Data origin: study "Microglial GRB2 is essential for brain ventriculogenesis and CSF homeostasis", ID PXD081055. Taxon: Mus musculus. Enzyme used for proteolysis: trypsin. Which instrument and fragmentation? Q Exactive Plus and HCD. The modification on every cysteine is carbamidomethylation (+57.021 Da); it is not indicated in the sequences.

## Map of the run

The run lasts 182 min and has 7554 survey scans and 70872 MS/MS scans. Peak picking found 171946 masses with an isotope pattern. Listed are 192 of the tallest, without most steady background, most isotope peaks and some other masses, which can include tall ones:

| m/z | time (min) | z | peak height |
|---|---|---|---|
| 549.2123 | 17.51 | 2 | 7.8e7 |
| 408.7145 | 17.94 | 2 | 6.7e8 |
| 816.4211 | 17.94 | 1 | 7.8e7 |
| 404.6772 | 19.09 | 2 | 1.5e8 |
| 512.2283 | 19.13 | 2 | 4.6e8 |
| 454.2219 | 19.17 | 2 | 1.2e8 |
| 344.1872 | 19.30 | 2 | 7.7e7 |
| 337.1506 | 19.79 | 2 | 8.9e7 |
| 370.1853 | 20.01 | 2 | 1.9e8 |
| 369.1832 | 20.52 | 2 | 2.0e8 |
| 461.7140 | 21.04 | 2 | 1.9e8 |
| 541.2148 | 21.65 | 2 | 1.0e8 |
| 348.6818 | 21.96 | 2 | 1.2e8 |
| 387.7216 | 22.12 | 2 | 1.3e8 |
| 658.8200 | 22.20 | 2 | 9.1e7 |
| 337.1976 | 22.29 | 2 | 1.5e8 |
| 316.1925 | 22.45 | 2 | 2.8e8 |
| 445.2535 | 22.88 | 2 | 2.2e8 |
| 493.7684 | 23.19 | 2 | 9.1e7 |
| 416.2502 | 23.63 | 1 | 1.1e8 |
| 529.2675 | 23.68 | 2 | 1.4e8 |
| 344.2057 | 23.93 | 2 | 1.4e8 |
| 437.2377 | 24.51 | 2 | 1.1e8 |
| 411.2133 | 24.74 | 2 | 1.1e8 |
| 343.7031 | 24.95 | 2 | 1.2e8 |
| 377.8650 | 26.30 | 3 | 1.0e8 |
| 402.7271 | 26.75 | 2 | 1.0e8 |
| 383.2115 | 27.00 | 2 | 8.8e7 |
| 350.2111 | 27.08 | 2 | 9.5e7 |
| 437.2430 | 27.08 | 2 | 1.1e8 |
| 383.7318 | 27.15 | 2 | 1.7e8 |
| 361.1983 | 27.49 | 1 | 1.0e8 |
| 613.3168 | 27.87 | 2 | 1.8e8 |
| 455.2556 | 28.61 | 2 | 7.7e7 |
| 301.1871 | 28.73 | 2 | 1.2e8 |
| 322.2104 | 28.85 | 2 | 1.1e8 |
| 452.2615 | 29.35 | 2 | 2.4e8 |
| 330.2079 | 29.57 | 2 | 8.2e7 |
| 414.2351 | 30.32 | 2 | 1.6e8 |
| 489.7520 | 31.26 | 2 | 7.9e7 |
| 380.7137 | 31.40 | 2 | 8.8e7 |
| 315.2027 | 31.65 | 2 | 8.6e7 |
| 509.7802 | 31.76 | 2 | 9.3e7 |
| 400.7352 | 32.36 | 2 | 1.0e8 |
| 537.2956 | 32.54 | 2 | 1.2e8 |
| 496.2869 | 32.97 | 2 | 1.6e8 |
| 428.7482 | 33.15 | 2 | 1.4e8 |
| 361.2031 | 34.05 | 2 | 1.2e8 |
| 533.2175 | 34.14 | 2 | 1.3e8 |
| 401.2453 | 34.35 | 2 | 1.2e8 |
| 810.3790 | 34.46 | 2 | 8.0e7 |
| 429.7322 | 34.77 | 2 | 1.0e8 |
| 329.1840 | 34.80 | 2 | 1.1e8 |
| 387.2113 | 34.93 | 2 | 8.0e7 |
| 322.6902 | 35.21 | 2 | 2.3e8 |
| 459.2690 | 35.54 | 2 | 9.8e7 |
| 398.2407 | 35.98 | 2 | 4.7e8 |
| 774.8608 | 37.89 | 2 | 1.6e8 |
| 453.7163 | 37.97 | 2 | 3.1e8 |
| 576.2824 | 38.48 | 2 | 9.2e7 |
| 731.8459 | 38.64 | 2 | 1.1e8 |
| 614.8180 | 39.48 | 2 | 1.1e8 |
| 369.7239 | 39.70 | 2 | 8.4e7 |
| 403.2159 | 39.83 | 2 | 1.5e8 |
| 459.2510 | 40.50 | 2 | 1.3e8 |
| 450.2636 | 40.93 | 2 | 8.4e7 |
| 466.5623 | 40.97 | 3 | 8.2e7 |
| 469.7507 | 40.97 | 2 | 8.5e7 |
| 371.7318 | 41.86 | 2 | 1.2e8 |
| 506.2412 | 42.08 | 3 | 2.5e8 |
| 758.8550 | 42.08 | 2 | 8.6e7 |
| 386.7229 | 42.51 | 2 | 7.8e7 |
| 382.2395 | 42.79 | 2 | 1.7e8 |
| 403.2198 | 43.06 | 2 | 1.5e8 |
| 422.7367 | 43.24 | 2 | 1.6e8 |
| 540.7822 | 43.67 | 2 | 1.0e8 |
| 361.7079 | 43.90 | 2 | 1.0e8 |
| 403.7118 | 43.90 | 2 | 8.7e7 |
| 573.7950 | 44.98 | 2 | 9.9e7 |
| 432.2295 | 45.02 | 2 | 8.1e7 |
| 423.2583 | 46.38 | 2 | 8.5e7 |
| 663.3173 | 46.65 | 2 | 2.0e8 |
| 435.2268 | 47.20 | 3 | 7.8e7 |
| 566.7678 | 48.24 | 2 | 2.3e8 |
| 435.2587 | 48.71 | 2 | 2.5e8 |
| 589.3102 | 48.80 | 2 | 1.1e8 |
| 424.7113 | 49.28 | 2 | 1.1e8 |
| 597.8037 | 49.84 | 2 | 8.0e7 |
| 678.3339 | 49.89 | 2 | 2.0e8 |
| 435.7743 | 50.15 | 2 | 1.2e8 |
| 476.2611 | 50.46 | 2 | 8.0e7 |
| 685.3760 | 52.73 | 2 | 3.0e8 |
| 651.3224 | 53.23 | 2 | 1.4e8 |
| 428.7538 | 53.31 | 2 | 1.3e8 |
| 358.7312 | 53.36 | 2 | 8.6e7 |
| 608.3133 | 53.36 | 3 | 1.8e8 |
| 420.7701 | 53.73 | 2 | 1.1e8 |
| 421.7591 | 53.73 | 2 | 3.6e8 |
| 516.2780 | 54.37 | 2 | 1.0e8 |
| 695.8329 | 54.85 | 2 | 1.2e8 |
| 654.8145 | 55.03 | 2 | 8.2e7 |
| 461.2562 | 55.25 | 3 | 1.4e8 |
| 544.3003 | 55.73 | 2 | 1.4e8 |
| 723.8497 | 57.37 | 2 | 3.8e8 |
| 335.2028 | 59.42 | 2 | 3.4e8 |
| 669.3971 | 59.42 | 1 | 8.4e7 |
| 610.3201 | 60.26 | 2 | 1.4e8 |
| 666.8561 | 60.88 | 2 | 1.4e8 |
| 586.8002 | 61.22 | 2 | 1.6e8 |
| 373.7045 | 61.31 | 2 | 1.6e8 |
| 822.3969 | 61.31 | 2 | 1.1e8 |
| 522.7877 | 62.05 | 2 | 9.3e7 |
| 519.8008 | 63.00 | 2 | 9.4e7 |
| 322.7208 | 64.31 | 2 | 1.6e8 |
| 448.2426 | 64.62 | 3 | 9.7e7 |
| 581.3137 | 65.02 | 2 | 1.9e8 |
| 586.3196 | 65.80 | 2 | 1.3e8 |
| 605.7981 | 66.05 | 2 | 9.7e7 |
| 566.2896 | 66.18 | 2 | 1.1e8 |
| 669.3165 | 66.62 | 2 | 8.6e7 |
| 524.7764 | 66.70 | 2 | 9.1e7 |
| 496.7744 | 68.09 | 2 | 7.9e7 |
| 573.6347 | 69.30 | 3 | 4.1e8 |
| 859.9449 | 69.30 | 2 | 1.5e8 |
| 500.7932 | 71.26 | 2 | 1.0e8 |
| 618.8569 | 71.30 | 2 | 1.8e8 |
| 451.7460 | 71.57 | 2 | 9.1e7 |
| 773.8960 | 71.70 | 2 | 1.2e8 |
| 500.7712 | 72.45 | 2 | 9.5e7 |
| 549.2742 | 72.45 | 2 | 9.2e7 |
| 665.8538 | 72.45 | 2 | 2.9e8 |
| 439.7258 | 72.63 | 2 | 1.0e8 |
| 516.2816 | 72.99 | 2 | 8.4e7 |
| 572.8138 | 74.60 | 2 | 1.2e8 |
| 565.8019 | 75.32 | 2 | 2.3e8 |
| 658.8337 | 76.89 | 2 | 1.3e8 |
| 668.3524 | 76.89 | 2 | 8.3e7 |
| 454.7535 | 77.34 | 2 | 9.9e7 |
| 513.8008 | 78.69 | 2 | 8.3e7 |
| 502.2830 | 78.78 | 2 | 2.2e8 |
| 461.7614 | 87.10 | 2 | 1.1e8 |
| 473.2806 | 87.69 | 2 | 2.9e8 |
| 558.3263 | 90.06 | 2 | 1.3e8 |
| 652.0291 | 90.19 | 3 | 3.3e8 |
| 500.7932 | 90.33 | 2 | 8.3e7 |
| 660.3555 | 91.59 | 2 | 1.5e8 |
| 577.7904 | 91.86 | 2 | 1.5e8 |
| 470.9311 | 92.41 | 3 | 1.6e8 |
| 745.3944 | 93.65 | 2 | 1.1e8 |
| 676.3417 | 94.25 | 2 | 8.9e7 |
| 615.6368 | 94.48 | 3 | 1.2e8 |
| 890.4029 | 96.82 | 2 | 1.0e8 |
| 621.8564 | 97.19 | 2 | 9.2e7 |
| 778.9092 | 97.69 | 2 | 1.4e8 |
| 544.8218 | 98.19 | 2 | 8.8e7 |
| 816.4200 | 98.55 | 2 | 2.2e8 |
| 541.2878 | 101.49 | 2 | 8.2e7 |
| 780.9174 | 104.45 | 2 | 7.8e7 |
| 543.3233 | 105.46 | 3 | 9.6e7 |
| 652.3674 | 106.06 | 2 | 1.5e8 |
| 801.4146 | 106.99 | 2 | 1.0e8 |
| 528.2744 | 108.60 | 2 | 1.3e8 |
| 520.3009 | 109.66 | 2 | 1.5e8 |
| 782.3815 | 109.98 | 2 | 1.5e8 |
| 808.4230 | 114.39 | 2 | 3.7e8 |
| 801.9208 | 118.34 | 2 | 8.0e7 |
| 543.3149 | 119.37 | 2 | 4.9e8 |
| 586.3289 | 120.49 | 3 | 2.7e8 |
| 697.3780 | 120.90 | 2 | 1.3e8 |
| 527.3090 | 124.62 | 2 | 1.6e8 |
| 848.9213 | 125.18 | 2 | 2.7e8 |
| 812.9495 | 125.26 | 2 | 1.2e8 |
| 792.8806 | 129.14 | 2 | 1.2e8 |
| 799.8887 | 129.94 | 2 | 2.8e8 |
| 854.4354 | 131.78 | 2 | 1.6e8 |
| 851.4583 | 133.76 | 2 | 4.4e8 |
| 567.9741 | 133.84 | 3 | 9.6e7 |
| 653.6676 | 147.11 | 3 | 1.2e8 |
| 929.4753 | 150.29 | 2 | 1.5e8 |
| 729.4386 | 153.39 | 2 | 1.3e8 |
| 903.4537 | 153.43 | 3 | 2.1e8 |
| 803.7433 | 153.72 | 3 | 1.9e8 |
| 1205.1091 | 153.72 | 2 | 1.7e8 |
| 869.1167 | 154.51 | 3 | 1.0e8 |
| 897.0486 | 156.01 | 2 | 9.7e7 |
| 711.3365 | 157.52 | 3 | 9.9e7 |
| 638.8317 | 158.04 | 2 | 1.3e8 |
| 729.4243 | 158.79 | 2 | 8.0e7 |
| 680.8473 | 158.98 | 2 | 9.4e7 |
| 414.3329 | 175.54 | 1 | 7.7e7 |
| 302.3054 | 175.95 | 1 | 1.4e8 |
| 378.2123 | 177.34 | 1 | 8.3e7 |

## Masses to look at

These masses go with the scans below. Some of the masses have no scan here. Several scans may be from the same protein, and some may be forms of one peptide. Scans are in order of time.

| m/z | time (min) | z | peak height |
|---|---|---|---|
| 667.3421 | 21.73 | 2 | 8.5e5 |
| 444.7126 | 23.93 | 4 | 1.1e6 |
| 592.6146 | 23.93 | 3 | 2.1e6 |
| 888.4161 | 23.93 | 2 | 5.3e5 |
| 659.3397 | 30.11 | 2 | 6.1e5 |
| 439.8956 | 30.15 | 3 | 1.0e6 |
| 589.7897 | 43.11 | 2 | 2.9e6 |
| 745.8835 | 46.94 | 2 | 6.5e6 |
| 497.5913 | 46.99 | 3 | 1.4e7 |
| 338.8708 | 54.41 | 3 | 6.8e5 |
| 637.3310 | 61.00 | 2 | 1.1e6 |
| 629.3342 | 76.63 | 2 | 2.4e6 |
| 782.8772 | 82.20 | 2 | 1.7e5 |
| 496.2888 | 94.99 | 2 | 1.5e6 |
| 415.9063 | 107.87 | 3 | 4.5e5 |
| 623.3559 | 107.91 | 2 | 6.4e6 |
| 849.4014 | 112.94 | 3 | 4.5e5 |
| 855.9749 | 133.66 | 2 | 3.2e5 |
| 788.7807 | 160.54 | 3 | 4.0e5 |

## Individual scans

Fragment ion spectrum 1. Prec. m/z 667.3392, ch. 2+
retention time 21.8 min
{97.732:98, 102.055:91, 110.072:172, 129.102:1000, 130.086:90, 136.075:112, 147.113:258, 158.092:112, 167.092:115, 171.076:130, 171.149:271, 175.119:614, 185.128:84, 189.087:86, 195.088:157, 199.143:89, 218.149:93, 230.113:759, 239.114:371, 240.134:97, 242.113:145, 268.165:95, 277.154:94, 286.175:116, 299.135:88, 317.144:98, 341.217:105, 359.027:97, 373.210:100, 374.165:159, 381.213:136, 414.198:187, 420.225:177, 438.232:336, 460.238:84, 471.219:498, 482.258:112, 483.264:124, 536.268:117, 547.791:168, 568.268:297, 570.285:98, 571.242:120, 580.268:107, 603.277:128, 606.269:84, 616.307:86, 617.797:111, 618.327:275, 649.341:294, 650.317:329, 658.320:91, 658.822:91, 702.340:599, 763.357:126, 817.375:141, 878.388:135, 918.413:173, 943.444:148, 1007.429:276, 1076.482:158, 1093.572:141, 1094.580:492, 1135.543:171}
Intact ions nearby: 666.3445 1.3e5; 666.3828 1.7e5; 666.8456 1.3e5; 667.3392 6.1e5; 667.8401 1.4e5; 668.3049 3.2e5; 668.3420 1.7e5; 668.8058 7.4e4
Annotation:
147.11  y1
373.21  y3
460.24  y4
763.36  y7
878.39  y8
1007.43  y9
1135.54  y10
568.27  y10 2+
617.80  y11 2+
199.14  b2
129.10  y1-H2O
130.09  y1-NH3
536.27  y10-CH4SO 2+
943.44  b9-H2O
171.15  a2
658.32  precursor-H2O 2+
658.82  precursor-NH3 2+
102.06  immonium E
Potential peptides:
1. VVKEDGVM[Oxidation]SPEK, near certain
Probable co-eluting peptide: TSAGTTDPEEATR [z=2] - y1 175.12, b2 189.09, b4 317.14, y6 702.34, y8 918.41, y10 1076.48

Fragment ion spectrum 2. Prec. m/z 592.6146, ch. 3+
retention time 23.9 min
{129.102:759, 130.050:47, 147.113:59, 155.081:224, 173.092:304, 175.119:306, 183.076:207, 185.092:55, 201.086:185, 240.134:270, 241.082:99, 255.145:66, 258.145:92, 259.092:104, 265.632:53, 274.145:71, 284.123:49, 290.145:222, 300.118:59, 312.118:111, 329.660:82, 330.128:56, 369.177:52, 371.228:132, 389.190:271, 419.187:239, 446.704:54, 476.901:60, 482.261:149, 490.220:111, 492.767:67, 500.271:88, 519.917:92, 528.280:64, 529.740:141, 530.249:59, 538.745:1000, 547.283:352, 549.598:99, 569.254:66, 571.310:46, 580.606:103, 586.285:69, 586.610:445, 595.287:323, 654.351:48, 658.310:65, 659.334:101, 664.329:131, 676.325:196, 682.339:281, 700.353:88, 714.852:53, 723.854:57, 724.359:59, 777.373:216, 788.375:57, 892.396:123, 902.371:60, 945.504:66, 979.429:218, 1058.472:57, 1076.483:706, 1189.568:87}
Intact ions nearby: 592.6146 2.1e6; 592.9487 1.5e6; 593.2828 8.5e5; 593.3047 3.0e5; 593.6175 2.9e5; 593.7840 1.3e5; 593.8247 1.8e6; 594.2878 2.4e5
Annotation:
175.12  y1
290.15  y2
419.19  y3
547.28  y4
274.15  y4 2+
676.33  y5
777.37  y6
389.19  y6 2+
892.40  y7
446.70  y7 2+
979.43  y8
490.22  y8 2+
1076.48  y9
538.75  y9 2+
1189.57  y10
595.29  y10 2+
659.33  y11 2+
723.85  y12 2+
788.38  y13 2+
549.60  y14 3+
201.09  b2
330.13  b3
700.35  b6
265.63  y4-NH3 2+
658.31  y5-H2O
329.66  y5-H2O 2+
1058.47  y9-H2O
529.74  y9-H2O 2+
586.29  y10-H2O 2+
714.85  y12-H2O 2+
183.08  b2-H2O
312.12  b3-H2O
569.25  b5-H2O
682.34  b6-H2O
173.09  a2
586.61  precursor-H2O 3+
185.09  internal PS
240.13  internal EK-H2O
241.08  internal EE-H2O
258.15  internal EK
259.09  internal EE
300.12  internal PSD
371.23  internal EKL
500.27  internal EEKL
724.36  y12 2+ isotope
Potential peptides:
1. EAEEKLPSDTEKEDR, near certain

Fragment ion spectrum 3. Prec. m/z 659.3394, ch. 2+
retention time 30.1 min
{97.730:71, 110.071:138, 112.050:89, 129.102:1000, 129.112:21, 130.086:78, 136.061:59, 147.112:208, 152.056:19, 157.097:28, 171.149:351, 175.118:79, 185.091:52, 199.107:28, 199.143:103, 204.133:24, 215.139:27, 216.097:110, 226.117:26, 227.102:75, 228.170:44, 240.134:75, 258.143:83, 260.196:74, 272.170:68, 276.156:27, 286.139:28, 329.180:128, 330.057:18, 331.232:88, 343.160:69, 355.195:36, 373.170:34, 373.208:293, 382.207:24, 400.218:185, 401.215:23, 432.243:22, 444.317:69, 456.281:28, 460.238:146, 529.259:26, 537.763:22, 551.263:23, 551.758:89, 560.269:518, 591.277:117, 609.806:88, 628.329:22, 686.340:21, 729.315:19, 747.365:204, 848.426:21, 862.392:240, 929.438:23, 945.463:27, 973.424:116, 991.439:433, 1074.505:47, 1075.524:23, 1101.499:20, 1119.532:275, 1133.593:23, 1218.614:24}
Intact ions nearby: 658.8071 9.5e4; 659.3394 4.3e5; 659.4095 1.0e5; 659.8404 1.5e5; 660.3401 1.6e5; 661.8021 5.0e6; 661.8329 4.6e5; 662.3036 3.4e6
Compared with scan 1, the neutral mass is about 16.00 Da lighter. The peaks in common include scan 1's b2, y1, y3 and y4. Shifted by that mass, divided by the ion's charge: that scan's y7 to 747.37, y8 to 862.39, y9 to 991.44, y10 to 1119.53, y10 2+ to 560.27.
Annotation:
147.11  y1
276.16  y2
373.21  y3
460.24  y4
591.28  y5
747.37  y7
862.39  y8
991.44  y9
1119.53  y10
560.27  y10 2+
1218.61  y11
609.81  y11 2+
199.14  b2
456.28  b4
628.33  b6
945.46  b9
129.10  y1-H2O
130.09  y1-NH3
258.14  y2-H2O
355.20  y3-H2O
973.42  y9-H2O
551.26  y10-H2O 2+
551.76  y10-NH3 2+
171.15  a2
157.10  internal GV
185.09  internal SP
199.11  internal PE-CO
227.10  internal PE
228.17  internal VK
373.17  internal KED
Potential peptides:
1. VVKEDGVMSPEK, near certain

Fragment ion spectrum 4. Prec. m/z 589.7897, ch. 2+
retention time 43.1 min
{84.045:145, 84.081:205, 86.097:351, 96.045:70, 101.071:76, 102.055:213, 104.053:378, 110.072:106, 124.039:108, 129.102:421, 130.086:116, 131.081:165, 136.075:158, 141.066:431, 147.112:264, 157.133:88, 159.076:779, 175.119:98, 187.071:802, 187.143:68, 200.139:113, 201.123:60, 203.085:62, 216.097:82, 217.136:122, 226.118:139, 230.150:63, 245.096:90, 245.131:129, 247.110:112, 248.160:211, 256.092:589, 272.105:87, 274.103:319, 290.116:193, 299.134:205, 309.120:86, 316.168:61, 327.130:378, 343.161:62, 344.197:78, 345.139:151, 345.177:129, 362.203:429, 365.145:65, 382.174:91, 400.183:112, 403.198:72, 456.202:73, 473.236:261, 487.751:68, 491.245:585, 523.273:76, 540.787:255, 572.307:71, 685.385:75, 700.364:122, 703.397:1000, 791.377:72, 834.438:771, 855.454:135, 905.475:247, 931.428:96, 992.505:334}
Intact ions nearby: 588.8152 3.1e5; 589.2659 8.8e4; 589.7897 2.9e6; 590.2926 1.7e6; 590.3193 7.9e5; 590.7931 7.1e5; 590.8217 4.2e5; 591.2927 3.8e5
Annotation:
147.11  y1
248.16  y2
362.20  y3
491.25  y4
703.40  y6
834.44  y7
905.48  y8
992.51  y9
187.07  b2
274.10  b3
345.14  b4
129.10  y1-H2O
130.09  y1-NH3
230.15  y2-H2O
345.18  y3-NH3
473.24  y4-H2O
572.31  y5-H2O
685.39  y6-H2O
487.75  y9-H2O 2+
256.09  b3-H2O
327.13  b4-H2O
159.08  a2
203.09  internal AM
216.10  internal NT
217.14  internal ML-CO
245.13  internal ML
272.11  internal SAM-H2O
290.12  internal SAM
316.17  internal AML
343.16  internal VEN
344.20  internal MLV
403.20  internal SAML
84.05  immonium E-H2O
84.08  immonium K-NH3
86.10  immonium L/I
102.06  immonium E
104.05  immonium M
Potential peptides:
1. GESAMLVENTK, near certain

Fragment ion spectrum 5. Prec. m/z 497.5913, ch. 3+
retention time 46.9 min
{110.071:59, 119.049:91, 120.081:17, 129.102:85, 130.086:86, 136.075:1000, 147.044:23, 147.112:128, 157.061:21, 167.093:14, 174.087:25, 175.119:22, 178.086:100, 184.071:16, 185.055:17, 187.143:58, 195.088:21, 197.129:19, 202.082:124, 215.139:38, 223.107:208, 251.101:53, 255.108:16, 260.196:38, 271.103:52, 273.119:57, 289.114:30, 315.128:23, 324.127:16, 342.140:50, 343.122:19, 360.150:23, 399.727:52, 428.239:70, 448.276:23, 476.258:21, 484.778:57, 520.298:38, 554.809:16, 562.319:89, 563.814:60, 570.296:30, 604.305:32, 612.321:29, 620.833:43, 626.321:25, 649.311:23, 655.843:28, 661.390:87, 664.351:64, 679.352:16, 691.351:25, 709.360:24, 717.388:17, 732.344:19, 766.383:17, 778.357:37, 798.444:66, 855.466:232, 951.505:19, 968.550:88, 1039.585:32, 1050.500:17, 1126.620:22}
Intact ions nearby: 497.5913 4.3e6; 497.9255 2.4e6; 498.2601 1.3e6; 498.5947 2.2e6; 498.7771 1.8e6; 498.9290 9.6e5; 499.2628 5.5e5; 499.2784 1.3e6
Annotation:
147.11  y1
260.20  y2
448.28  y4
562.32  y5
661.39  y6
798.44  y7
399.73  y7 2+
855.47  y8
428.24  y8 2+
968.55  y9
484.78  y9 2+
1039.59  y10
520.30  y10 2+
1126.62  y11
563.81  y11 2+
620.83  y12 2+
664.35  y13 2+
251.10  b2
129.10  y1-H2O
130.09  y1-NH3
554.81  y11-H2O 2+
612.32  y12-NH3 2+
655.84  y13-NH3 2+
223.11  a2
167.09  internal GH-CO
174.09  internal SN-CO
184.07  internal SN-H2O
187.14  internal TI-CO
195.09  internal GH
197.13  internal TI-H2O
202.08  internal SN
215.14  internal TI
255.11  internal NSA-H2O
271.10  internal SNS-H2O
273.12  internal NSA
289.11  internal SNS
360.15  internal SNSA
110.07  immonium H
136.08  immonium Y
Potential peptides:
1. YSNSALGHVNSTIK, near certain

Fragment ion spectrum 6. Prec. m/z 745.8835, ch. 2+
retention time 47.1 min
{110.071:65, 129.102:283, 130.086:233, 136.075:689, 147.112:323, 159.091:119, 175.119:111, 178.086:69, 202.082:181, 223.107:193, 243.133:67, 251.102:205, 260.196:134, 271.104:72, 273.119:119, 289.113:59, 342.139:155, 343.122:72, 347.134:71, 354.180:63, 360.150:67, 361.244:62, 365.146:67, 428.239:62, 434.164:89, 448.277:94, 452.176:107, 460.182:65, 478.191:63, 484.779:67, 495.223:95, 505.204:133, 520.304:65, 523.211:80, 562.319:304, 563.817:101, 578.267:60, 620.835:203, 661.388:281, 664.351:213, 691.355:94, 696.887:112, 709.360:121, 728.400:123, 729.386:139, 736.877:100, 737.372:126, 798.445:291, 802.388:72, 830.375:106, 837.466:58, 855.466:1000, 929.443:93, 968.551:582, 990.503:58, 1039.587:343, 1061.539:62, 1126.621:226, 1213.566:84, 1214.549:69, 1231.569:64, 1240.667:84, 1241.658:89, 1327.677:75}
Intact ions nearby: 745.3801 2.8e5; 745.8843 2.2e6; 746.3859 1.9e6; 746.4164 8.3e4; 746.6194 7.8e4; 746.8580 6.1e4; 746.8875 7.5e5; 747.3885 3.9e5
The same neutral mass as scan 5, at another charge and at about the same time. Shared peaks include that scan's y8 2+, y9, y9 2+, y10, y11, y11 2+, y12 2+ and y13 2+.
Annotation:
147.11  y1
260.20  y2
361.24  y3
448.28  y4
562.32  y5
661.39  y6
798.45  y7
855.47  y8
428.24  y8 2+
968.55  y9
484.78  y9 2+
1039.59  y10
1126.62  y11
563.82  y11 2+
1240.67  y12
620.84  y12 2+
664.35  y13 2+
251.10  b2
365.15  b3
452.18  b4
523.21  b5
830.38  b8
929.44  b9
1231.57  b12
129.10  y1-H2O
130.09  y1-NH3
347.13  b3-H2O
434.16  b4-H2O
505.20  b5-H2O
1213.57  b12-H2O
1214.55  b12-NH3
223.11  a2
802.39  a8
736.88  precursor-H2O 2+
737.37  precursor-NH3 2+
202.08  internal SN
271.10  internal SNS-H2O
273.12  internal NSA
289.11  internal SNS
360.15  internal SNSA
110.07  immonium H
136.08  immonium Y
Potential peptides:
1. YSNSALGHVNSTIK, near certain

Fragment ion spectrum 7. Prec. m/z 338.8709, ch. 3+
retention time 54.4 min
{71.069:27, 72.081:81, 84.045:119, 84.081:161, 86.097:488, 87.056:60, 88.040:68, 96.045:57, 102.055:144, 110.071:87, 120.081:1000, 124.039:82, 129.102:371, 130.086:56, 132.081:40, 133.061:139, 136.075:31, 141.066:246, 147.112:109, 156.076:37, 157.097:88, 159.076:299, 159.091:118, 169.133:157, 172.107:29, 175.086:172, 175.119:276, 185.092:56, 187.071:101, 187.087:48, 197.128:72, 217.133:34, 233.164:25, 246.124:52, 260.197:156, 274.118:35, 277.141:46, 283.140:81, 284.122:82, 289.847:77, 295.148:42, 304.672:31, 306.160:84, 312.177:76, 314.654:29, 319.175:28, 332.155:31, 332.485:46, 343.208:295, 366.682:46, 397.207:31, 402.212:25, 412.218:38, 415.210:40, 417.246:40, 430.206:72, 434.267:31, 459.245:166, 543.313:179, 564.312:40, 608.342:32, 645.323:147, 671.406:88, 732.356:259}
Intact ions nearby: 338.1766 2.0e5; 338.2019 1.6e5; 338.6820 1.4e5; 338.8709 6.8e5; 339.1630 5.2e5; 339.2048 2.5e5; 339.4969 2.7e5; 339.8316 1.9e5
Annotation:
147.11  y1
260.20  y2
543.31  y5
671.41  y6
434.27  y8 2+
289.85  y8 3+
129.10  y1-H2O
130.09  y1-NH3
312.18  b6-NH3 2+
217.13  a2
397.21  internal PADL
412.22  internal KPAD
608.34  internal PVKPAD
72.08  immonium V
84.08  immonium K-NH3
86.10  immonium L/I
88.04  immonium D
120.08  immonium F
Potential peptides:
1. FPVKPADLK, near certain
Probable co-eluting peptide: GEPSWFHR [z=3] - y1 175.12, b2 187.07, b3 284.12, y3 459.25, y4 645.32, y5 732.36

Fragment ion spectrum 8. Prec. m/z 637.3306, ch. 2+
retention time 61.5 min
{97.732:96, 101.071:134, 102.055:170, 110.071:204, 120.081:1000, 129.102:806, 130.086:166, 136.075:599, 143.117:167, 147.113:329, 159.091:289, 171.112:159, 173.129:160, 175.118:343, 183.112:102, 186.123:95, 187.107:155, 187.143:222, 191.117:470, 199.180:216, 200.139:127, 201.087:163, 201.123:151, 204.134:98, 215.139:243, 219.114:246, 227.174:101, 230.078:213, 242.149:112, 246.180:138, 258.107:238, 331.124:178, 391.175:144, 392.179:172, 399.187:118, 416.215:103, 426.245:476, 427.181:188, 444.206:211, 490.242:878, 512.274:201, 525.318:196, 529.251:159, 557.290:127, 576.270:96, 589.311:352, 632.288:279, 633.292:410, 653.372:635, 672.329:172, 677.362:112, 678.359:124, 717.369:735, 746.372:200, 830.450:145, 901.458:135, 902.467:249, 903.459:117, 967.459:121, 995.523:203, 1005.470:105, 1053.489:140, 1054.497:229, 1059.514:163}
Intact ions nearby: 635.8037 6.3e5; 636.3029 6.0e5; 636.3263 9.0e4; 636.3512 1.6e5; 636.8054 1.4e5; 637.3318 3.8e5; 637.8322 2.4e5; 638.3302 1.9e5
Annotation:
175.12  y1
490.24  y4
589.31  y5
717.37  y6
830.45  y7
1059.51  y9
215.14  b2
444.21  b4
557.29  b5
426.25  y4-CH4SO
653.37  y6-CH4SO
995.52  y9-CH4SO
427.18  b4-NH3
187.14  a2
416.22  a4
331.12  internal TDN
101.07  immonium Q
Potential peptides:
1. LTDNIQVPM[Oxidation]AR, near certain

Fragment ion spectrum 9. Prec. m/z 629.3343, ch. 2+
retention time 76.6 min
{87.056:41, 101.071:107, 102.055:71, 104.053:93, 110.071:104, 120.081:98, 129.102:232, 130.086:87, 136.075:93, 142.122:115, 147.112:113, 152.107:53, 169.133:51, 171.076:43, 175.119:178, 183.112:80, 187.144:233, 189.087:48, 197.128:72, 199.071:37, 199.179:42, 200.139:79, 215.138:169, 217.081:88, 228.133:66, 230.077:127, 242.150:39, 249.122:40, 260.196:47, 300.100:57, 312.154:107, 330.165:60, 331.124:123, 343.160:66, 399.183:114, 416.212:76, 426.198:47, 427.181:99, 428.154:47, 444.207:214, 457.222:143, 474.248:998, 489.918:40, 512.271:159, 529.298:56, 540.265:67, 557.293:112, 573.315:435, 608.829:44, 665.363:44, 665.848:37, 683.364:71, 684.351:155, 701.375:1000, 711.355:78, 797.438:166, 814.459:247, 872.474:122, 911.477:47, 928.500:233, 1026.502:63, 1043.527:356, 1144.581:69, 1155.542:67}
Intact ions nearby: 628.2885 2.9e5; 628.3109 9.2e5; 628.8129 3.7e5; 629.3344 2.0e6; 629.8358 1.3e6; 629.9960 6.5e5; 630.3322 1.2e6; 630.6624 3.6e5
Compared with scan 8, the neutral mass is about 15.99 Da lighter. The peaks in common include scan 8's b2, b4, b5 and y1. Moved by the same mass: scan 8's y4 to 474.25, y5 to 573.32, y6 to 701.38, y7 to 814.46, y9 to 1043.53.
Annotation:
175.12  y1
474.25  y4
573.32  y5
701.38  y6
814.46  y7
928.50  y8
1043.53  y9
1144.58  y10
215.14  b2
330.17  b3
444.21  b4
557.29  b5
457.22  y4-NH3
684.35  y6-NH3
797.44  y7-NH3
911.48  y8-NH3
1026.50  y9-NH3
197.13  b2-H2O
312.15  b3-H2O
426.20  b4-H2O
427.18  b4-NH3
540.27  b5-NH3
187.14  a2
416.21  a4
529.30  a5
189.09  internal TD-CO
199.07  internal TD-H2O
200.14  internal NI-CO
217.08  internal TD
228.13  internal NI
230.08  internal DN
242.15  internal IQ
331.12  internal TDN
343.16  internal DNI
87.06  immonium N
101.07  immonium Q
104.05  immonium M
Potential peptides:
1. LTDNIQVPMAR, near certain

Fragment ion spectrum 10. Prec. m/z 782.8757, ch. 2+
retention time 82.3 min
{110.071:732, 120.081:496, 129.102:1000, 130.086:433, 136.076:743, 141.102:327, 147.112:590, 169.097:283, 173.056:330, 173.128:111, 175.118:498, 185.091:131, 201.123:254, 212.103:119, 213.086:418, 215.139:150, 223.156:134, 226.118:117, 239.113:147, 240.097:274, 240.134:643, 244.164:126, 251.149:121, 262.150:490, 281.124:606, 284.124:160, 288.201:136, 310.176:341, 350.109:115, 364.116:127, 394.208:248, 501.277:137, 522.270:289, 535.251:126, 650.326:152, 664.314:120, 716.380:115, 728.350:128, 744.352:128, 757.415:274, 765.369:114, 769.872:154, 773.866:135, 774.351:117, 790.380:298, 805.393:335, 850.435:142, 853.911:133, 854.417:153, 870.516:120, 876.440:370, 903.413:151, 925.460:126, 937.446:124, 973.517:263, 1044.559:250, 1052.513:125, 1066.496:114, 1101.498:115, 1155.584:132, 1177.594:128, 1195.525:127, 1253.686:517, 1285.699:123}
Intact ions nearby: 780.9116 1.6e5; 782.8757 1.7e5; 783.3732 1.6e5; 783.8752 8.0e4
Annotation:
147.11  y1
790.38  y7
937.45  y8
1066.50  y9
1195.53  y10
129.10  y1-H2O
130.09  y1-NH3
239.11  b2-H2O
240.10  b2-NH3
773.87  precursor-H2O 2+
774.35  precursor-NH3 2+
120.08  immonium F
Potential peptides:
1. QQLEEFGWANSQK, very likely

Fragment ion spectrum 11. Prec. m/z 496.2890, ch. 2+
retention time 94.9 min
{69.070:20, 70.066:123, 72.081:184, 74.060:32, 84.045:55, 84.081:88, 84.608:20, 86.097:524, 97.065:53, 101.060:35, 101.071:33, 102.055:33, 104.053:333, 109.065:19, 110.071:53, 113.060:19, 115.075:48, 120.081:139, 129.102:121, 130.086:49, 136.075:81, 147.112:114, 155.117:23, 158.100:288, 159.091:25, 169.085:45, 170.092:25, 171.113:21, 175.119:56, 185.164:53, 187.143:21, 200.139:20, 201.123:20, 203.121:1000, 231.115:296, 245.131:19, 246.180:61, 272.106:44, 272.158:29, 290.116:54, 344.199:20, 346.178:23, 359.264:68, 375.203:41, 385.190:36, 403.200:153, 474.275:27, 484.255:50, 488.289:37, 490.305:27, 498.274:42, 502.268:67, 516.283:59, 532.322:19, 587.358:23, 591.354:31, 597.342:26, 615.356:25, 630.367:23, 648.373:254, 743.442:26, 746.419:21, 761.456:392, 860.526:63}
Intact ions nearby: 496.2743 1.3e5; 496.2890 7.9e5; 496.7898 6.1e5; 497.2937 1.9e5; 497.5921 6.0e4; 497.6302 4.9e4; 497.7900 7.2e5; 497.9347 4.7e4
Annotation:
147.11  y1
246.18  y2
359.26  y3
490.31  y4
591.35  y5
648.37  y6
761.46  y7
860.53  y8
231.12  b2
344.20  b3
502.27  b5
129.10  y1-H2O
130.09  y1-NH3
630.37  y6-H2O
743.44  y7-H2O
484.26  b5-H2O
203.12  a2
474.28  a5
171.11  internal IG
245.13  internal ML
272.11  internal GTM-H2O
272.16  internal IGT
290.12  internal GTM
346.18  internal TML
403.20  internal IGTM
72.08  immonium V
74.06  immonium T
84.08  immonium K-NH3
86.10  immonium L/I
104.05  immonium M
Potential peptides:
1. MVIGTMLVK, near certain

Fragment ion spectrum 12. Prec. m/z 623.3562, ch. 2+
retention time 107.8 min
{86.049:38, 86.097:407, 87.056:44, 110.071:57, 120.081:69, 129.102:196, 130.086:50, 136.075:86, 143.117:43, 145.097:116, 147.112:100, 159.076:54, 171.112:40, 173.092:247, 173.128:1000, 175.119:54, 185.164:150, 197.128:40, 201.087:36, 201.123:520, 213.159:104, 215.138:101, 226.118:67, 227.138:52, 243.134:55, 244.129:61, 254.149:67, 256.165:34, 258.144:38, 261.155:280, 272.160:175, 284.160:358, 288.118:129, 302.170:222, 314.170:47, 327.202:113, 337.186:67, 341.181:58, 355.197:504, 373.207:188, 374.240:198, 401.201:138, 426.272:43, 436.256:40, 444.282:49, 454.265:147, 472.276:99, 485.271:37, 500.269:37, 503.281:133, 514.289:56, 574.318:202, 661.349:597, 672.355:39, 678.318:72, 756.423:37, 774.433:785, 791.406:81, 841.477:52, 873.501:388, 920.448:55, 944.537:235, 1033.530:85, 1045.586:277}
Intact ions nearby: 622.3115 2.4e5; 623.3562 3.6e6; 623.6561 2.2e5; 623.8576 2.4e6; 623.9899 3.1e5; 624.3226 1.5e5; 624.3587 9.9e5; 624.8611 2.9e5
Annotation:
147.11  y1
261.16  y2
374.24  y3
503.28  y4
574.32  y5
661.35  y6
774.43  y7
873.50  y8
944.54  y9
1045.59  y10
201.12  b2
302.17  b3
373.21  b4
472.28  b5
129.10  y1-H2O
130.09  y1-NH3
244.13  y2-NH3
485.27  y4-H2O
756.42  y7-H2O
514.29  y10-H2O 2+
284.16  b3-H2O
355.20  b4-H2O
454.27  b5-H2O
173.13  a2
444.28  a5
143.12  internal AV-CO
145.10  internal TA-CO
159.08  internal SA
171.11  internal AV
173.09  internal TA
185.16  internal VL-CO
197.13  internal LT-H2O
201.09  internal AE
213.16  internal VL
215.14  internal LT
243.13  internal EL
254.15  internal TAV-H2O
272.16  internal TAV
288.12  internal SAE
314.17  internal AEL
401.20  internal LSAE
86.10  immonium L/I
87.06  immonium N
Potential peptides:
1. SLTAVLSAELNK, near certain

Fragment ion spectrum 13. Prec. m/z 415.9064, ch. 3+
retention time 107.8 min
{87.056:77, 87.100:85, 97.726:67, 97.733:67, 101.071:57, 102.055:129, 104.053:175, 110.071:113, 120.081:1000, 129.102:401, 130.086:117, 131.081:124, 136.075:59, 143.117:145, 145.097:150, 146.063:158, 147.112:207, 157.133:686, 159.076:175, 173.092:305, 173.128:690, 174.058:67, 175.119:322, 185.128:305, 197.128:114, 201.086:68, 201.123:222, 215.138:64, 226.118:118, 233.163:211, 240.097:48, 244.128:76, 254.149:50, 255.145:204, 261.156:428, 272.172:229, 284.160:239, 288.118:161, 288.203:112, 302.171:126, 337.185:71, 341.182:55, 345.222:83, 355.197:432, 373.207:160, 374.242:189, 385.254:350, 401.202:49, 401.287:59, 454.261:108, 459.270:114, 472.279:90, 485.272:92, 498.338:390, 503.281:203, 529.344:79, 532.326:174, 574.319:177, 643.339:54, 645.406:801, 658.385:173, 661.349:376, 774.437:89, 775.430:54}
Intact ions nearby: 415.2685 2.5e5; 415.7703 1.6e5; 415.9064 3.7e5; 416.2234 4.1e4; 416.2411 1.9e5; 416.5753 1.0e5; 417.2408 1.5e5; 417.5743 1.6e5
The same neutral mass as scan 12, at another charge and at about the same time. Recurring here: that scan's b5, y1, y2, y3, y4, y5, y6 and y7.
Annotation:
147.11  y1
261.16  y2
131.08  y2 2+
374.24  y3
503.28  y4
574.32  y5
661.35  y6
774.44  y7
201.12  b2
302.17  b3
373.21  b4
472.28  b5
129.10  y1-H2O
130.09  y1-NH3
244.13  y2-NH3
485.27  y4-H2O
643.34  y6-H2O
284.16  b3-H2O
355.20  b4-H2O
454.26  b5-H2O
173.13  a2
288.12  internal SAE
401.20  internal LSAE
87.06  immonium N
102.06  immonium E
Potential peptides:
1. SLTAVLSAELNK, near certain

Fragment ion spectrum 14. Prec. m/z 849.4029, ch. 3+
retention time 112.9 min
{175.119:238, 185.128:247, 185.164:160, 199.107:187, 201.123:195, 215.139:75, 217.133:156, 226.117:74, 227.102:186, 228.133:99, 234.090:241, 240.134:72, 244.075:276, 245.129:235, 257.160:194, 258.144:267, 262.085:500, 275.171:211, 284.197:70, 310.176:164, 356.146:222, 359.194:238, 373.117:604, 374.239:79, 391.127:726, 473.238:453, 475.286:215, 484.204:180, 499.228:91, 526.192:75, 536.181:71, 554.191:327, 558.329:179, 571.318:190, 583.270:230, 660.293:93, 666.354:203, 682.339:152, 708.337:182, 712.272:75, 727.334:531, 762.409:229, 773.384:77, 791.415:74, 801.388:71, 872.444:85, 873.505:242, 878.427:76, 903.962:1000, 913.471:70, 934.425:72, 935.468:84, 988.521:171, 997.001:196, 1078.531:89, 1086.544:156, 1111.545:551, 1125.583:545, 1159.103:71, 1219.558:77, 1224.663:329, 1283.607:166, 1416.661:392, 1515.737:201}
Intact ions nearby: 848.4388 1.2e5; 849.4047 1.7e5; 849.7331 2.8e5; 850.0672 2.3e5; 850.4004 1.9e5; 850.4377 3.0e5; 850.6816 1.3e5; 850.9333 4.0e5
Annotation:
275.17  y2
374.24  y3
475.29  y4
873.51  y8
988.52  y9
1125.58  y10
1224.66  y11
903.96  y16 2+
997.00  y17 2+
1078.53  y18 2+
262.09  b2
391.13  b3
554.19  b4
257.16  y2-H2O
258.14  y2-NH3
244.08  b2-H2O
373.12  b3-H2O
536.18  b4-H2O
234.09  a2
526.19  a4
199.11  internal PE-CO
201.12  internal TV
215.14  internal IT
227.10  internal PE
228.13  internal QV
356.15  internal PEE
484.20  internal PEEQ
583.27  internal PEEQV
682.34  internal PEEQVV
Potential peptides:
1. CTEYWPEEQVVHDGVEITVQK, near certain

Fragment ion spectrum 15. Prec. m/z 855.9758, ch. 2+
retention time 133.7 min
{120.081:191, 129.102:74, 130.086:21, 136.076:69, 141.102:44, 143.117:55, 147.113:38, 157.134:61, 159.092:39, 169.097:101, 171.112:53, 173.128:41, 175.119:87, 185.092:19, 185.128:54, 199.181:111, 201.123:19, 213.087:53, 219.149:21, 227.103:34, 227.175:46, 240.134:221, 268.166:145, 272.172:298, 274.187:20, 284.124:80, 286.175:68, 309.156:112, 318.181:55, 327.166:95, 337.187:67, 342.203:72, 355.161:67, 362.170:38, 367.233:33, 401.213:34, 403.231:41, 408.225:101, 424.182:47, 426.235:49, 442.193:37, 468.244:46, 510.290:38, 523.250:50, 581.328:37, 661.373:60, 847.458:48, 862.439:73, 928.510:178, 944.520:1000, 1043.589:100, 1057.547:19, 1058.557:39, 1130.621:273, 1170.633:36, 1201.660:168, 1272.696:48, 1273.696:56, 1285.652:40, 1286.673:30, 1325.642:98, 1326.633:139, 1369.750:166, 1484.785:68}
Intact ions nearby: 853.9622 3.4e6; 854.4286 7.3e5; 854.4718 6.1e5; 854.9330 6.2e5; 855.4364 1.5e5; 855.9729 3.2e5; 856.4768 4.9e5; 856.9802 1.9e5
Annotation:
175.12  y1
272.17  y2
401.21  y3
661.37  y5
847.46  y7
944.52  y8
1043.59  y9
1130.62  y10
1201.66  y11
1272.70  y12
1369.75  y13
1484.79  y14
227.18  b2
342.20  b3
510.29  b5
581.33  b6
199.18  a2
141.10  internal PA-CO
169.10  internal PA
185.09  internal PS
213.09  internal DP
227.10  internal EP
240.13  internal PAA
284.12  internal DPA
327.17  internal PAAS
355.16  internal DPAA
426.24  internal PAASV
120.08  immonium F
1273.70  y12 isotope
Potential peptides:
1. ILDPAASVPSVFIEPR, near certain

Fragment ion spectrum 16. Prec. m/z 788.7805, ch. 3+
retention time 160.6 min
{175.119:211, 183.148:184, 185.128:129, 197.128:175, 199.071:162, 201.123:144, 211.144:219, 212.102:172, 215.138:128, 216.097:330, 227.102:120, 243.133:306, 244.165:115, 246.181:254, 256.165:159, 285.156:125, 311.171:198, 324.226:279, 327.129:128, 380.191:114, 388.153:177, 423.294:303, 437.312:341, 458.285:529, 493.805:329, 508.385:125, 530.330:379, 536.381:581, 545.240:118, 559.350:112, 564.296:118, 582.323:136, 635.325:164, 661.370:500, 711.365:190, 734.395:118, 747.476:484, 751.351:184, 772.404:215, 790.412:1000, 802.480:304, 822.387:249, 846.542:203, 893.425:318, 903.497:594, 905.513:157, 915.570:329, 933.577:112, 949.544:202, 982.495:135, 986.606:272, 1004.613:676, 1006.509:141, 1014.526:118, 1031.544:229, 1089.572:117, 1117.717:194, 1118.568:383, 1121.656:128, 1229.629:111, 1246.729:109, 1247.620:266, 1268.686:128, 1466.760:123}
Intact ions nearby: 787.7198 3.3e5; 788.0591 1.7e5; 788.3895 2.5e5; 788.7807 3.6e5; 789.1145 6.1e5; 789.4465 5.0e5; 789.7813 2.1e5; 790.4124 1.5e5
Annotation:
246.18  y2
530.33  y5
661.37  y6
790.41  y7
903.50  y8
1247.62  y11
197.13  b2
423.29  b4
536.38  b5
747.48  b7
846.54  b8
933.58  b9
1004.61  b10
1246.73  b12
772.40  y7-H2O
1014.53  y9-NH3
1229.63  y11-H2O
915.57  b9-H2O
986.61  b10-H2O
508.39  a5
183.15  internal PL-CO
185.13  internal AL
211.14  internal PL
212.10  internal PN
215.14  internal LE-CO
216.10  internal SQ
243.13  internal LE
285.16  internal GNI
311.17  internal PNV
324.23  internal PLL
437.31  internal PLLL
582.32  internal PNVSAL
Potential peptides:
1. VPLLLPNVSALESQIEMGNIVK, near certain

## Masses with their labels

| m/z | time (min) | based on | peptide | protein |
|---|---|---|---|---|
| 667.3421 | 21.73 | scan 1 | VVKEDGVM[Oxidation]SPEK | Rtn4 |
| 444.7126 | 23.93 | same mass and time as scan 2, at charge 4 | EAEEKLPSDTEKEDR | Rtn4 |
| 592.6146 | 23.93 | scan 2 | EAEEKLPSDTEKEDR | Rtn4 |
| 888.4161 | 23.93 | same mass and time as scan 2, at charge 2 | EAEEKLPSDTEKEDR | Rtn4 |
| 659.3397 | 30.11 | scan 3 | VVKEDGVMSPEK | Rtn4 |
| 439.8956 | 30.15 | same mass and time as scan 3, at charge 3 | VVKEDGVMSPEK | Rtn4 |
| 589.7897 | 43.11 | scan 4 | GESAMLVENTK | Rtn4 |
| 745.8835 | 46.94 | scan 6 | YSNSALGHVNSTIK | Rtn4 |
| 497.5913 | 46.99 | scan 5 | YSNSALGHVNSTIK | Rtn4 |
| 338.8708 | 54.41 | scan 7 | FPVKPADLK | Cul4b |
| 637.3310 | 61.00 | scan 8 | LTDNIQVPM[Oxidation]AR | Ap3b2 |
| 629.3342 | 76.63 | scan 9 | LTDNIQVPMAR | Ap3b2 |
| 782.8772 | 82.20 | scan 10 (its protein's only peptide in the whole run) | QQLEEFGWANSQK | Dusp15 (rests on one peptide) |
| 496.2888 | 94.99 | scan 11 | MVIGTMLVK | Ap3b2 |
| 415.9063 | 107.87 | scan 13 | SLTAVLSAELNK | Rtn4 |
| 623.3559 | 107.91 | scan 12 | SLTAVLSAELNK | Rtn4 |
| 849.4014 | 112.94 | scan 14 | CTEYWPEEQVVHDGVEITVQK | Ptpn5 |
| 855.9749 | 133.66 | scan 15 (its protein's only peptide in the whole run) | ILDPAASVPSVFIEPR | Kiaa1549 (rests on one peptide) |
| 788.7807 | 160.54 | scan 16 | VPLLLPNVSALESQIEMGNIVK | Rtn4 |

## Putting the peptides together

- Scans 1, 2, 3, 4, 5, 6, 12, 13 and 16: 6 peptides of Reticulon-4 (Rtn4, Q99P72). These scans cover residues 294-304, 336-347, 918-939, 946-972 and 1061-1074 of its 1162 residues.
- Scans 8, 9 and 11: 2 peptides of AP-3 complex subunit beta-2 (Ap3b2, Q9JME5). These scans cover residues 491-501 and 1066-1074 of its 1082 residues.